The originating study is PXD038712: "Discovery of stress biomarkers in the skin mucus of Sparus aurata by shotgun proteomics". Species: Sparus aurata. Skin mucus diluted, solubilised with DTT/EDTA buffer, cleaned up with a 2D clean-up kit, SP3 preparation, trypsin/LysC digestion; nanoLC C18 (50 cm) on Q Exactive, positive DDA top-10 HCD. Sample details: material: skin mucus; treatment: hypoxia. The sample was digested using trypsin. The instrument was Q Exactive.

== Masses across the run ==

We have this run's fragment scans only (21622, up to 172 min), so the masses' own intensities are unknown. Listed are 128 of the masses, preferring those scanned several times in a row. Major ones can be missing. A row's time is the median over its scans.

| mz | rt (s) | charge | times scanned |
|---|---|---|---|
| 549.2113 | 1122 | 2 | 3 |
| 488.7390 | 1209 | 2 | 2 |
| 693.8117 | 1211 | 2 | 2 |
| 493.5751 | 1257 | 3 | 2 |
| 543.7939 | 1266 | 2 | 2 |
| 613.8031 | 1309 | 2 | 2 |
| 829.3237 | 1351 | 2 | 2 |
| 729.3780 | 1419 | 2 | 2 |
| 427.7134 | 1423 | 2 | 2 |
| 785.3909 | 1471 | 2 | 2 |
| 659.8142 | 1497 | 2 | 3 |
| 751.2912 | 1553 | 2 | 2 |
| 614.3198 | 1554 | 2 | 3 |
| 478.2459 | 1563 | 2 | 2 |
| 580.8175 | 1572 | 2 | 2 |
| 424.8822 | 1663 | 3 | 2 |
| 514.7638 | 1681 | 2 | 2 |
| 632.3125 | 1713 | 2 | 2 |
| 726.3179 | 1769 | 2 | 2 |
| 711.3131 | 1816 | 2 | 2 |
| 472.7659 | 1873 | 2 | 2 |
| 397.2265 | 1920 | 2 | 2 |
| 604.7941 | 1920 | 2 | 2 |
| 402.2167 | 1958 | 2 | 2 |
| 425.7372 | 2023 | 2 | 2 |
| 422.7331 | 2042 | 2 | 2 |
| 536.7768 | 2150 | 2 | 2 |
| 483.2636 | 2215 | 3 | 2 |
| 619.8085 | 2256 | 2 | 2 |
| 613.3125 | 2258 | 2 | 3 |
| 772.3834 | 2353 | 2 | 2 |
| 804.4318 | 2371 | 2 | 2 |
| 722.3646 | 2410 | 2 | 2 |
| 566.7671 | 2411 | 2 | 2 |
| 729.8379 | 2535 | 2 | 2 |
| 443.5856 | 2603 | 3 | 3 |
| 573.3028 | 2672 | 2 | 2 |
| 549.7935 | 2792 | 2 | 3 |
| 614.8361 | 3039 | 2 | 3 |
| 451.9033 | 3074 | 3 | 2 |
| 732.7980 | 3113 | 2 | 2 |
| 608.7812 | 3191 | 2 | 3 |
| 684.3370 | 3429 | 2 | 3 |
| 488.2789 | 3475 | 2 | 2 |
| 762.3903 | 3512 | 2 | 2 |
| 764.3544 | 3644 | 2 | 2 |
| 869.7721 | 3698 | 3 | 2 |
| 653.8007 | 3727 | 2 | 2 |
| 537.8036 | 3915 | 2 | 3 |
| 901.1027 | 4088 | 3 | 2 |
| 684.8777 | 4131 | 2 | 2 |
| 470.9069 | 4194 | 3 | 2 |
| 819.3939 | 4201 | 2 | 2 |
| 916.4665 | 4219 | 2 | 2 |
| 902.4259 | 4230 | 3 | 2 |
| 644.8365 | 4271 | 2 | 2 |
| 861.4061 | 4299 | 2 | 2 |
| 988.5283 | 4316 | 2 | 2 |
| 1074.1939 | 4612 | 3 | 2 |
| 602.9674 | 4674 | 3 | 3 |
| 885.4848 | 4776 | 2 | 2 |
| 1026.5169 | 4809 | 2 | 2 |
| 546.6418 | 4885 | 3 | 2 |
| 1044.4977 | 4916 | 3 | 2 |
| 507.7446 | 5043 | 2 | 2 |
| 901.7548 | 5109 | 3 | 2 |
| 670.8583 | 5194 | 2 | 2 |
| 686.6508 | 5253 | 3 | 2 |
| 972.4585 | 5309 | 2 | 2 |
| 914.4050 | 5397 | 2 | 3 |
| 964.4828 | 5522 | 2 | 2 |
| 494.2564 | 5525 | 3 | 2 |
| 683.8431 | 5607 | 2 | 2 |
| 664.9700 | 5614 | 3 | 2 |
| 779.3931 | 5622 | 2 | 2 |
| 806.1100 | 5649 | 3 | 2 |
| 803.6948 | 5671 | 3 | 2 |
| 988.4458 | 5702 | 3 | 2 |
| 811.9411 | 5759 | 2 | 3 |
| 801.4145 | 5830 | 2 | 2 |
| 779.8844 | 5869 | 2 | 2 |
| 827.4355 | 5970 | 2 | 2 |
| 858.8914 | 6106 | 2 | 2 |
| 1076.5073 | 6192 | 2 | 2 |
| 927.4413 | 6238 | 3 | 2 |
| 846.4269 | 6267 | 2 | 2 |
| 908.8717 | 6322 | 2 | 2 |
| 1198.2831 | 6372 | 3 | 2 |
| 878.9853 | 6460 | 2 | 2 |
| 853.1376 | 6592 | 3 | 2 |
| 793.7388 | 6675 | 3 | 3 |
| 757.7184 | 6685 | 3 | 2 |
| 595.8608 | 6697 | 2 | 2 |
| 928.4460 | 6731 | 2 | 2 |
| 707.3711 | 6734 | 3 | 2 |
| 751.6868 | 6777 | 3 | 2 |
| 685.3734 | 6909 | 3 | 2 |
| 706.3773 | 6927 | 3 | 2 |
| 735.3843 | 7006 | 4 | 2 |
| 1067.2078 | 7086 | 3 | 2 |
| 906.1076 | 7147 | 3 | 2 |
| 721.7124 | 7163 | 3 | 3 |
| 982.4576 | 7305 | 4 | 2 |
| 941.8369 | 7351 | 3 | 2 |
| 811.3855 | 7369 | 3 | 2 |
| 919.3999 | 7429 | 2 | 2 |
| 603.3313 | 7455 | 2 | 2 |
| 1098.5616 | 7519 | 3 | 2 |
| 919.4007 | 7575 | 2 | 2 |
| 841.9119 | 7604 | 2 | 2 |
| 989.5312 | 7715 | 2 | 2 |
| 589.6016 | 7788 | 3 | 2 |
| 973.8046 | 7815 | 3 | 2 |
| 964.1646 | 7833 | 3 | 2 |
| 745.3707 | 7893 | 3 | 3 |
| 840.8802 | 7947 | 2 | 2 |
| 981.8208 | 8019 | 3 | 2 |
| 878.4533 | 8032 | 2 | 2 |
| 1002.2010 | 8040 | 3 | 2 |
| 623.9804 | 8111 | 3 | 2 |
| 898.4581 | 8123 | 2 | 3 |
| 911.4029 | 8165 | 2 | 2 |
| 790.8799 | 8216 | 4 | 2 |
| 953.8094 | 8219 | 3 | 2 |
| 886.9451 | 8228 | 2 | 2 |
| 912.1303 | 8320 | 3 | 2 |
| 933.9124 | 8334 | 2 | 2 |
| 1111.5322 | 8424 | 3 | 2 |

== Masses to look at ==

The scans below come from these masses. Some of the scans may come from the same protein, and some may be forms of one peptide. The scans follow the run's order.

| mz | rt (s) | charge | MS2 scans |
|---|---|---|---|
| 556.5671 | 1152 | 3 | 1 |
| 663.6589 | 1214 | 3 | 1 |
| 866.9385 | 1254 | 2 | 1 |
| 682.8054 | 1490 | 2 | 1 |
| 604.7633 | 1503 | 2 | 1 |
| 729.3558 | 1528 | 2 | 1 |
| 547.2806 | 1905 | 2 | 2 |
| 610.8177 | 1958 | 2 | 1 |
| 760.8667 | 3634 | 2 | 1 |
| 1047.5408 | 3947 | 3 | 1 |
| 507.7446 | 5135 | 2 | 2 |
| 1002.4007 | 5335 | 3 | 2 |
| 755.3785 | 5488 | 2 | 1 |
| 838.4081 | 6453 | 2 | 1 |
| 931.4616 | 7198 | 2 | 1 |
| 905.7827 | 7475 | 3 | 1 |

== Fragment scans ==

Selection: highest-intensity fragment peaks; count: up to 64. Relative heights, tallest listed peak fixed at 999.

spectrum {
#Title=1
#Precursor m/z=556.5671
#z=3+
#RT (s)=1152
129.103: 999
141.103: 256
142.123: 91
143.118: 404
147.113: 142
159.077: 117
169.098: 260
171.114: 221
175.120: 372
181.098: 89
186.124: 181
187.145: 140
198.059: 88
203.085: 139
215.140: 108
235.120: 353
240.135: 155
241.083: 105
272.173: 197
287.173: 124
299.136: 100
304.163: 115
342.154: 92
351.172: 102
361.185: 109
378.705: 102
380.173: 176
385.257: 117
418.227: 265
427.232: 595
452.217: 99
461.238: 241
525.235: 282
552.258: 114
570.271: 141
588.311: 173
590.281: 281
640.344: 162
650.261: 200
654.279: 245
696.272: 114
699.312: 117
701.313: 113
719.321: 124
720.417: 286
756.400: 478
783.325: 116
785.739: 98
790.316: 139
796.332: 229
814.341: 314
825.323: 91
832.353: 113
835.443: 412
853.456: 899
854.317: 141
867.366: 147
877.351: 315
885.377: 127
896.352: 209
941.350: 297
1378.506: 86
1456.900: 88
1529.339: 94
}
Best match: HPYATEDAEESSGM(ox)K (0.99)
From: Grainyhead-like transcription factor 1 (GRHL1, A0A671YQB3)
Fragment annotation: 129.103 (y1-H2O), 235.120 (b2), 814.341 (b7), 525.235 (y5), 590.281 (y6-CH4SO), 654.279 (y6), 461.238 (y5-CH4SO), 796.332 (b7-H2O), 650.261 (b12-H2O++), 380.173 (b3-H2O), 867.366 (b8-H2O), 147.113 (y1), 570.271 (b5), 885.377 (b8), 719.321 (y7-CH4SO), 287.173 (y3-CH4SO), 699.312 (b6), 783.325 (y7), 552.258 (b5-H2O), 351.172 (y3)

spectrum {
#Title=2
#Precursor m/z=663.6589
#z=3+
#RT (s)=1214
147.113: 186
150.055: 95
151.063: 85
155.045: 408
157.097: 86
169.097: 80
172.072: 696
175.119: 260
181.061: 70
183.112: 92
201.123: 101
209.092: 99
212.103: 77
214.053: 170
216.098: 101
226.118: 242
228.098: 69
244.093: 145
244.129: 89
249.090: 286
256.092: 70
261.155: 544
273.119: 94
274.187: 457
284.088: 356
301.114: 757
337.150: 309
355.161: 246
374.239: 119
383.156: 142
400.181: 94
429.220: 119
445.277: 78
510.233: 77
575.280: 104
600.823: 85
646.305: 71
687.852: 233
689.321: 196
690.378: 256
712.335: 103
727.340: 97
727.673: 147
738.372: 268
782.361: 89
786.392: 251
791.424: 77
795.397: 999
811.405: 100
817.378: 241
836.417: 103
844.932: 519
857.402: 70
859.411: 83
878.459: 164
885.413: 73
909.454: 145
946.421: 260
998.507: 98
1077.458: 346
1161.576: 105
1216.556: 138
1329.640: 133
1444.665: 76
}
Best match: GNEVNTGRPADSTGSTAINK (0.99)
From: Huntingtin (HTT, A0A671YLK0)
Fragment annotation: 795.397 (y16++), 301.114 (b3), 172.072 (b2), 261.155 (y2), 844.932 (y17++), 155.045 (b2-NH3), 284.088 (b3-NH3), 738.372 (y15++), 690.378 (y7), 786.392 (y16-H2O++), 687.852 (y14++), 147.113 (y1), 878.459 (y9), 244.093 (int(NE)), 909.454 (y18++), 383.156 (b4-NH3), 429.220 (int(NTGR)), 374.239 (y3), 1161.576 (y12), 836.417 (y17-NH3++), 216.098 (int(NT)), 400.181 (b4), 273.119 (a3), 244.129 (y2-NH3), 169.097 (int(PA)), 445.277 (y4), 791.424 (y8)
Probably mixed in: TMM(ox)EQNGEDVR, charge 2, m/z 663.28; its peaks: 175.119 (y1), 274.187 (y2), 575.280 (y5), 689.321 (y6), 817.378 (y7), 946.421 (y8)

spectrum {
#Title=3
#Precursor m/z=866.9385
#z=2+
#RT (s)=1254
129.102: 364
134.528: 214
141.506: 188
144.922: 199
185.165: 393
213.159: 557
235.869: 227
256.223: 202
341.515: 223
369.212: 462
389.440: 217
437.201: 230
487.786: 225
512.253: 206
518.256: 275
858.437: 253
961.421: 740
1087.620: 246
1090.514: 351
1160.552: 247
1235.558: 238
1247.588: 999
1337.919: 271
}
Best match: VLSSVSAKAEQDNAGEK (0.90)
From: 14-3-3 domain-containing protein (ywhaq, A0A671YNB7)
Fragment annotation: 1247.588 (y12), 961.421 (y9), 213.159 (b2), 369.212 (b4-H2O), 185.165 (a2), 129.102 (y1-H2O), 518.256 (y5), 1160.552 (y11)

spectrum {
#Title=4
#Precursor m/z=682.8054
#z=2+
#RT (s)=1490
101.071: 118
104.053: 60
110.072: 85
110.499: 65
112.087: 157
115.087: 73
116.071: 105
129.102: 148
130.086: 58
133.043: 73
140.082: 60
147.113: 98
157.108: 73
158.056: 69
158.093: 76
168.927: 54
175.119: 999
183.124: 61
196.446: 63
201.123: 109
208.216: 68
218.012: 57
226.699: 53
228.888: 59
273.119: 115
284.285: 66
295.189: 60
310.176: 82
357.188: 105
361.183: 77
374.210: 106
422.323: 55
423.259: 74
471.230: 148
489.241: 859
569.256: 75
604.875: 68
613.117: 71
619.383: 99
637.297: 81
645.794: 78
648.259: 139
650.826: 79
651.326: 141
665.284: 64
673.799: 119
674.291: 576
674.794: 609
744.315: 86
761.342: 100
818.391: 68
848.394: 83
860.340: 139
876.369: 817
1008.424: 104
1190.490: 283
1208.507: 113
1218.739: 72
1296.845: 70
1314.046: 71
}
Best match: RAEC(cam)MLDQADR (0.99)
From: Lymphocyte cytosolic protein 1 (L-plastin) (LCP1, A0A671TQQ4)
Fragment annotation: 175.119 (y1), 489.241 (y4), 876.369 (b7), 674.794 (prec-NH3++ M+1), 674.291 (prec-NH3++), 1190.490 (b10), 112.087 (imm(R-NH3)), 471.230 (y4-H2O), 648.259 (b5), 673.799 (prec-H2O++), 101.071 (imm(Q)), 273.119 (y2-NH3), 1208.507 (y10), 357.188 (b3), 1008.424 (y8), 761.342 (b6), 744.315 (b6-NH3), 848.394 (y7), 361.183 (y3), 158.093 (y1-NH3), 157.108 (y1-H2O), 133.043 (imm(C(cam))), 104.053 (imm(M))

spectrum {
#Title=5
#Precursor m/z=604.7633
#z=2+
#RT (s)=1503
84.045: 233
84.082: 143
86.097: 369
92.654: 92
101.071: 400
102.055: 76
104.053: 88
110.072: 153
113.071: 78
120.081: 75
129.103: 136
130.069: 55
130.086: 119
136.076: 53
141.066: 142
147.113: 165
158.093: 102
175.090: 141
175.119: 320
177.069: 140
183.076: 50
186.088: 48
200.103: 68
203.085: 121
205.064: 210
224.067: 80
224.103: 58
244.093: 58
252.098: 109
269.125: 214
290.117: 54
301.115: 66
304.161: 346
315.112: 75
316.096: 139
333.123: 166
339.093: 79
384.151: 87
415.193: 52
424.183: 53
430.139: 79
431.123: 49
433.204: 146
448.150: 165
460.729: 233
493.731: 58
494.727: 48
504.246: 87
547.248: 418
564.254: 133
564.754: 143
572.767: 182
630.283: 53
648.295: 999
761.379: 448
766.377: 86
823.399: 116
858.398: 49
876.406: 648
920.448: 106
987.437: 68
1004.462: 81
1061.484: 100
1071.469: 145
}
Best match: M(ox)GQDLTNEER (0.99)
From: 14-3-3 domain-containing protein (ywhaq, A0A671YNB7)
Fragment annotation: 648.295 (y5), 876.406 (y7), 761.379 (y6), 547.248 (y4), 101.071 (imm(Q)), 86.097 (imm(L/I)), 304.161 (y2), 175.119 (y1), 84.045 (imm(E-H2O)), 269.125 (b3-CH4SO), 205.064 (b2), 572.767 (prec-CH4SO++), 333.123 (b3), 448.150 (b4), 433.204 (y3), 141.066 (b2-CH4SO), 177.069 (a2), 316.096 (b3-NH3), 158.093 (y1-NH3), 1061.484 (y9), 104.053 (imm(M)), 384.151 (b4-CH4SO), 1004.462 (y8), 430.139 (b4-H2O), 102.055 (imm(E)), 315.112 (b3-H2O), 987.437 (y8-NH3), 301.115 (int(GQD)), 244.093 (int(QD)), 493.731 (y8-H2O++), 630.283 (y5-H2O), 415.193 (y3-H2O), 431.123 (b4-NH3), 858.398 (y7-H2O), 186.088 (int(GQ))

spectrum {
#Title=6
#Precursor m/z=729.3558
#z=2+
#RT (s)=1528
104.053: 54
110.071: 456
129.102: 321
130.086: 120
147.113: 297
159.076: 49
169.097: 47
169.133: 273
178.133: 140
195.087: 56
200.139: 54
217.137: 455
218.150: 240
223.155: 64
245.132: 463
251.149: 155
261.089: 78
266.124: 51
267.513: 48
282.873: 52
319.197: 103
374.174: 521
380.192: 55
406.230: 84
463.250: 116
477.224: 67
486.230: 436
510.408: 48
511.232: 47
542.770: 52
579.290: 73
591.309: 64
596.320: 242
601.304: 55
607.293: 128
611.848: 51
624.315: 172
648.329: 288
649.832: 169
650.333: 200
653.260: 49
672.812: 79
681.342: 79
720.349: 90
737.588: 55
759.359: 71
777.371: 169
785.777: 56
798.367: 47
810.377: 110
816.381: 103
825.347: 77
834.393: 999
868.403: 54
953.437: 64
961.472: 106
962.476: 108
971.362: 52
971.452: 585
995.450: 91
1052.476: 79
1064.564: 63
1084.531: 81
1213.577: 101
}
Best match: LMELHGEGGAGSTAK (0.99)
From: Small ribosomal subunit protein eS1 (RPS3A, A0A671TUS6)
Fragment annotation: 834.393 (y10), 971.452 (y11), 374.174 (b3), 245.132 (b2), 110.071 (imm(H)), 217.137 (a2), 486.230 (y11++), 129.102 (y1-H2O), 147.113 (y1), 648.329 (y8), 596.320 (a5), 218.150 (y2), 624.315 (b5), 777.371 (y9), 251.149 (int(LH)), 607.293 (y13++), 130.086 (y1-NH3), 463.250 (y5), 810.377 (b7), 816.381 (y10-H2O), 319.197 (y3), 1213.577 (y13), 995.450 (b10), 720.349 (prec-H2O++), 406.230 (y4), 1084.531 (y12), 672.812 (y14++), 1052.476 (b11), 681.342 (b6), 261.089 (int(ME)), 759.359 (y9-H2O), 477.224 (y11-H2O++), 591.309 (y7), 223.155 (int(LH-CO)), 953.437 (y11-H2O), 195.087 (int(HG)), 380.192 (int(ELH)), 200.139 (y2-H2O), 104.053 (imm(M)), 542.770 (y12++), 511.232 (int(MELH))

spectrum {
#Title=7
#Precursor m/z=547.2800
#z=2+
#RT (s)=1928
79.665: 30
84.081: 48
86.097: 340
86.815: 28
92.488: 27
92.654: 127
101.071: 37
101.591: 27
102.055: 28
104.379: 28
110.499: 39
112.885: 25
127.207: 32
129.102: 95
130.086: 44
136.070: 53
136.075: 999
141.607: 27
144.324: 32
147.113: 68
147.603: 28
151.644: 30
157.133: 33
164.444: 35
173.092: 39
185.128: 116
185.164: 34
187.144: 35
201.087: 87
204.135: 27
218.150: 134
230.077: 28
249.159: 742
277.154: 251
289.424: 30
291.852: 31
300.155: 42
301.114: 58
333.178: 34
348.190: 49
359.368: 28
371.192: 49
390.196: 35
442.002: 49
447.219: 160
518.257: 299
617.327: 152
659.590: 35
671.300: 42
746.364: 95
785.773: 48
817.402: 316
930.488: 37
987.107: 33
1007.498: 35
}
Best match: YLAEVAGGDAK (0.99)
From: 14-3-3 domain-containing protein (ywhaq, A0A671YNB7)
Fragment annotation: 136.075 (imm(Y)), 249.159 (a2), 86.097 (imm(L/I)), 817.402 (y9), 518.257 (y6), 277.154 (b2), 447.219 (y5), 617.327 (y7), 218.150 (y2), 185.128 (int(LA)), 129.102 (y1-H2O), 746.364 (y8), 201.087 (int(AE)), 147.113 (y1), 301.114 (int(AGGD)), 371.192 (int(AEVA)), 348.190 (b3), 84.081 (imm(K-NH3)), 130.086 (y1-NH3), 300.155 (int(AEV)), 173.092 (int(AE-CO)), 930.488 (y10), 390.196 (y4), 333.178 (y3), 157.133 (int(LA-CO)), 230.077 (int(GGD)), 102.055 (imm(E))

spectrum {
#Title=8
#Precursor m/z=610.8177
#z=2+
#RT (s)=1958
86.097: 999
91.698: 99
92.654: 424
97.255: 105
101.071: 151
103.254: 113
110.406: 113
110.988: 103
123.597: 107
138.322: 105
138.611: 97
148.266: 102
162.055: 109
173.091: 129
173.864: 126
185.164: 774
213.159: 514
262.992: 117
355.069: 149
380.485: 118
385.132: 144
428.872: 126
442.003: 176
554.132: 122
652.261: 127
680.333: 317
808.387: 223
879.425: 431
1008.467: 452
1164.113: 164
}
Best match: IVEAQQETFR (0.90)
From: Small RNA binding exonuclease protection factor La (SSB, A0A671YSQ5)
Fragment annotation: 86.097 (imm(L/I)), 185.164 (a2), 213.159 (b2), 1008.467 (y8), 879.425 (y7), 680.333 (y5), 808.387 (y6), 101.071 (imm(Q))

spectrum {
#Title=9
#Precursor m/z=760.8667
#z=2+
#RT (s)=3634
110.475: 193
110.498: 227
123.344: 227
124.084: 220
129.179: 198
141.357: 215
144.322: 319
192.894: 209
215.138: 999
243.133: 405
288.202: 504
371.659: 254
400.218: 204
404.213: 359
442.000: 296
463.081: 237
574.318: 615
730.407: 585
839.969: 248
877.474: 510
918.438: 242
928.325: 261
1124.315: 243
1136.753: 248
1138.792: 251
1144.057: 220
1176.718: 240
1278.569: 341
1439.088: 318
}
Best match: no reliable match

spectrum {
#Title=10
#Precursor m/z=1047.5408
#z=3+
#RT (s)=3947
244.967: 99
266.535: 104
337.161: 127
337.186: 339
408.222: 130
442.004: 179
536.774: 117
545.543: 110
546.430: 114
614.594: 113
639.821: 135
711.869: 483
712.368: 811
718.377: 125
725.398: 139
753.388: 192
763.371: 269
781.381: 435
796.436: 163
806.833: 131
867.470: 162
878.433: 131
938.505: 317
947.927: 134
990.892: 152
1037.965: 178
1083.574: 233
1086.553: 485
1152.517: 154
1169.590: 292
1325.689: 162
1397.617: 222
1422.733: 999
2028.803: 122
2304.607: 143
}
Best match: AAGPSPAASAPPPPPPAAAAAPPAAPGSSYPTHLK (0.60); alternatively something else (0.40)
From: Acetyltransferase component of pyruvate dehydrogenase complex (DLAT, A0A671VAA6), if the peptide is right
Fragment annotation: 1422.733 (y14), 712.368 (y14++ M+1), 1086.553 (y10), 711.869 (y14++), 781.381 (b10), 337.186 (int(PPAA)), 1169.590 (b14), 763.371 (b10-H2O), 1083.574 (y23++), 753.388 (a10), 1325.689 (y13), 878.433 (b11), 408.222 (int(PPAAA))

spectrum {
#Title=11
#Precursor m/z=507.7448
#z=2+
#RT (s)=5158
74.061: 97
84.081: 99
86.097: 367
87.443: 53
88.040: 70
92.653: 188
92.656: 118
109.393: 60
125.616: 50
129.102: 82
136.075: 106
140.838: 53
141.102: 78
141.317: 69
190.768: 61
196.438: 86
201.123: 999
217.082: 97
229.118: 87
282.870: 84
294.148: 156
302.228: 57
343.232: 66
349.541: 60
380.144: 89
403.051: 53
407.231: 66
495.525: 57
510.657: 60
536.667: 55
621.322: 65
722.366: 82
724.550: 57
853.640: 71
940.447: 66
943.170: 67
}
Best match: SEVYELM(ox)K (0.45); alternatively something else (0.55)
From: Rho GTPase-activating protein 10 (ARHGAP10, A0A671UTK1), if the peptide is right
Fragment annotation: 86.097 (imm(L/I)), 294.148 (y2), 136.075 (imm(Y)), 84.081 (imm(K-NH3)), 217.082 (b2), 129.102 (y1-H2O), 407.231 (y3), 343.232 (y3-CH4SO)

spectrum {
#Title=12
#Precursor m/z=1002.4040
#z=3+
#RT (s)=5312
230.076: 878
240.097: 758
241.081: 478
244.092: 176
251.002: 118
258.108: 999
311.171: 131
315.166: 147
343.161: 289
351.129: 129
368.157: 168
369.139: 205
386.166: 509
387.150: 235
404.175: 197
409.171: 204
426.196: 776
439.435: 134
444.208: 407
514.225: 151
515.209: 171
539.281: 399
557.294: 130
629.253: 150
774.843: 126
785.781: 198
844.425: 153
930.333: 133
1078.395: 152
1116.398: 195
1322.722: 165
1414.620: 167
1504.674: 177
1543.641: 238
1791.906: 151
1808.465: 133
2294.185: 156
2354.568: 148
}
Best match: DNLTLWTSDHAC(cam)EEGEGGEGGEEQQEQ (0.90)
From: 14-3-3 domain-containing protein (ywhaq, A0A671YNB7)
Fragment annotation: 258.108 (y2-H2O), 230.076 (b2), 426.196 (b4-H2O), 386.166 (y3-H2O), 444.208 (b4), 539.281 (b5-H2O), 343.161 (b3), 1543.641 (b13), 387.150 (y3-NH3), 404.175 (y3), 244.092 (int(GEG)), 515.209 (y4-NH3), 1414.620 (b12), 844.425 (b7), 514.225 (y4-H2O), 315.166 (a3), 557.294 (b5)

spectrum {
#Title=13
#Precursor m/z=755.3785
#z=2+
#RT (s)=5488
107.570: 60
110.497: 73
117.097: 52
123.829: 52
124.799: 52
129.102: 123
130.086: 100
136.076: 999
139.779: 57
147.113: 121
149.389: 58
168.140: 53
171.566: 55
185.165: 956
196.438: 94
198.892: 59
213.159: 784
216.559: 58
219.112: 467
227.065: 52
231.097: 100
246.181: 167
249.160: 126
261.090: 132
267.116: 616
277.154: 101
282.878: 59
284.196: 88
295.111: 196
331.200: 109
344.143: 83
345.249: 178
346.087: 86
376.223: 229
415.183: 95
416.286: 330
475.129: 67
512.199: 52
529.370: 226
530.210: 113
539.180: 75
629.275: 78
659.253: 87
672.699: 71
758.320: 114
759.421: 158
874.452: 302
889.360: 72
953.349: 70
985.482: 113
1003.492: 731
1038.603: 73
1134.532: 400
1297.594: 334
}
Best match: VLYMEDDDIAVVK (0.99)
From: glutamine--fructose-6-phosphate transaminase (isomerizing) (GFPT2, A0A671WFI5)
Fragment annotation: 136.076 (imm(Y)), 185.165 (a2), 213.159 (b2), 1003.492 (y9), 267.116 (int(YM-CO)), 1134.532 (y10), 1297.594 (y11), 416.286 (y4), 874.452 (y8), 376.223 (b3), 529.370 (y5), 295.111 (int(YM)), 345.249 (y3), 246.181 (y2), 759.421 (y7), 261.090 (int(ME)), 249.160 (int(LY-CO)), 129.102 (y1-H2O), 147.113 (y1), 985.482 (y9-H2O), 277.154 (int(LY)), 130.086 (y1-NH3), 415.183 (int(DDIA)), 284.196 (int(IAV)), 346.087 (int(DDD)), 344.143 (int(DDI)), 539.180 (int(YMED)), 475.129 (int(EDDD))

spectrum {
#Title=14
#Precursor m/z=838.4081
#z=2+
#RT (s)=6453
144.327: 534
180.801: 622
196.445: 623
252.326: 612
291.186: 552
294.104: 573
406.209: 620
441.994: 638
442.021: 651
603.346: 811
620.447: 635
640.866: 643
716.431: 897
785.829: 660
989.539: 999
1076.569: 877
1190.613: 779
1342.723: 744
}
Best match: VPEC(cam)NSSWLDTVIR (0.90)
From: Acetyltransferase component of pyruvate dehydrogenase complex (DLAT, A0A671VAA6)
Fragment annotation: 989.539 (y8), 716.431 (y6), 1076.569 (y9), 603.346 (y5), 1190.613 (y10)

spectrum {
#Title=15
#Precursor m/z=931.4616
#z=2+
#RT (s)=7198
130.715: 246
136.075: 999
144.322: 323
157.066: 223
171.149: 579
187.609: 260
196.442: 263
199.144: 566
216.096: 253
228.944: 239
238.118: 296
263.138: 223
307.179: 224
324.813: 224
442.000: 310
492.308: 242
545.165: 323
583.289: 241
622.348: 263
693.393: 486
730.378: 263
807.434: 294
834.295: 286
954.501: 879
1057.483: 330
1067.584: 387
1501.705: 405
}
Best match: VVYGC(cam)SELFNASQFIK (0.90)
From: Sec1 family domain-containing protein 1 (SCFD1, A0A671V9B9)
Fragment annotation: 136.075 (imm(Y)), 954.501 (y8), 171.149 (a2), 199.144 (b2), 693.393 (y6), 1067.584 (y9), 807.434 (y7), 622.348 (y5), 216.096 (int(SQ)), 263.138 (int(VY))

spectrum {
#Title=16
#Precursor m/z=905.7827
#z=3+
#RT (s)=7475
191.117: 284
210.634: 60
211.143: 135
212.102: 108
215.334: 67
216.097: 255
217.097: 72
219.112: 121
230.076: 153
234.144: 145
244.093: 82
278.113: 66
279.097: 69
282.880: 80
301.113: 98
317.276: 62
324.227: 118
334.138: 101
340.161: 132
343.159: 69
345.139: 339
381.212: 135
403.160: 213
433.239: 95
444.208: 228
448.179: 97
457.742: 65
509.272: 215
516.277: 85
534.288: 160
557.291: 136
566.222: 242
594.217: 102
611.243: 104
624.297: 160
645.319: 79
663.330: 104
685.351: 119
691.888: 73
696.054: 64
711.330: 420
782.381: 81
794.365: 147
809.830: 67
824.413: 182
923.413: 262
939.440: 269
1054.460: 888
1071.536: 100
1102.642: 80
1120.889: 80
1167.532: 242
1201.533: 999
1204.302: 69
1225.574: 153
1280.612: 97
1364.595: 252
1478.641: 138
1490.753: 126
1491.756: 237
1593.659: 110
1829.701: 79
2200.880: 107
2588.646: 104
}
Best match: TNEVIQSNPNQPLLIMEMETGASAK (0.98)
From: Alanine--tRNA ligase (AARS, A0A671VHR4)
Fragment annotation: 1054.460 (y10), 345.139 (b3), 923.413 (y9), 216.097 (b2), 1167.532 (y11), 444.208 (b4), 534.288 (y6), 1225.574 (b11), 794.365 (y8), 557.291 (b5), 340.161 (int(PNQ)), 1490.753 (y14), 685.351 (b6), 324.227 (int(PLL)), 663.330 (y7), 1280.612 (y12), 433.239 (y5), 516.277 (y6-H2O), 645.319 (y7-H2O), 343.159 (int(NEV))
Probably mixed in: FADNYFDDISDQFSK, charge 2, m/z 906.39; its peaks: 219.112 (b2), 234.144 (y2), 334.138 (b3), 381.212 (y3), 448.179 (b4), 509.272 (y4), 611.243 (b5), 624.297 (y5), 711.330 (y6), 824.413 (y7), 939.440 (y8), 1201.533 (y10), 1364.595 (y11), 1478.641 (y12), 1593.659 (y13)

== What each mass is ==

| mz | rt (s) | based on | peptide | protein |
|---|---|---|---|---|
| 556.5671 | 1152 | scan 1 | HPYATEDAEESSGM(ox)K | GRHL1 |
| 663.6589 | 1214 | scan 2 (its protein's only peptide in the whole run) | GNEVNTGRPADSTGSTAINK | HTT (rests on one peptide) |
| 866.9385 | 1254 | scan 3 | VLSSVSAKAEQDNAGEK | ywhaq |
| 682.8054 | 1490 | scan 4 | RAEC(cam)MLDQADR | LCP1 |
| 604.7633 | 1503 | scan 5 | M(ox)GQDLTNEER | ywhaq |
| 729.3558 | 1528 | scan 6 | LMELHGEGGAGSTAK | RPS3A |
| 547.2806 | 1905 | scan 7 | YLAEVAGGDAK | ywhaq |
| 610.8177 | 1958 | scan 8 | IVEAQQETFR | SSB |
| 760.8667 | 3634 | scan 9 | unassigned | - |
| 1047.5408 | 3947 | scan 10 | AAGPSPAASAPPPPPPAAAAAPPAAPGSSYPTHLK (uncertain) | DLAT, if the peptide is right |
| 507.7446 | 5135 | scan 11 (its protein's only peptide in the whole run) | SEVYELM(ox)K (only a guess) | ARHGAP10, if the peptide is right (rests on one peptide) |
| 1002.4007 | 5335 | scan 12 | DNLTLWTSDHAC(cam)EEGEGGEGGEEQQEQ | ywhaq |
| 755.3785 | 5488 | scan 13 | VLYMEDDDIAVVK | GFPT2 |
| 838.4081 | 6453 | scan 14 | VPEC(cam)NSSWLDTVIR | DLAT |
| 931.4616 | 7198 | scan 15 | VVYGC(cam)SELFNASQFIK | SCFD1 |
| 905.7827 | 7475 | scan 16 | TNEVIQSNPNQPLLIMEMETGASAK | AARS |

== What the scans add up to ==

- Scans 3, 5, 7 and 12: 4 peptides of 14-3-3 domain-containing protein (ywhaq, A0A671YNB7). These scans cover residues 33-42, 62-78, 146-156 and 241-267 of its 267 residues.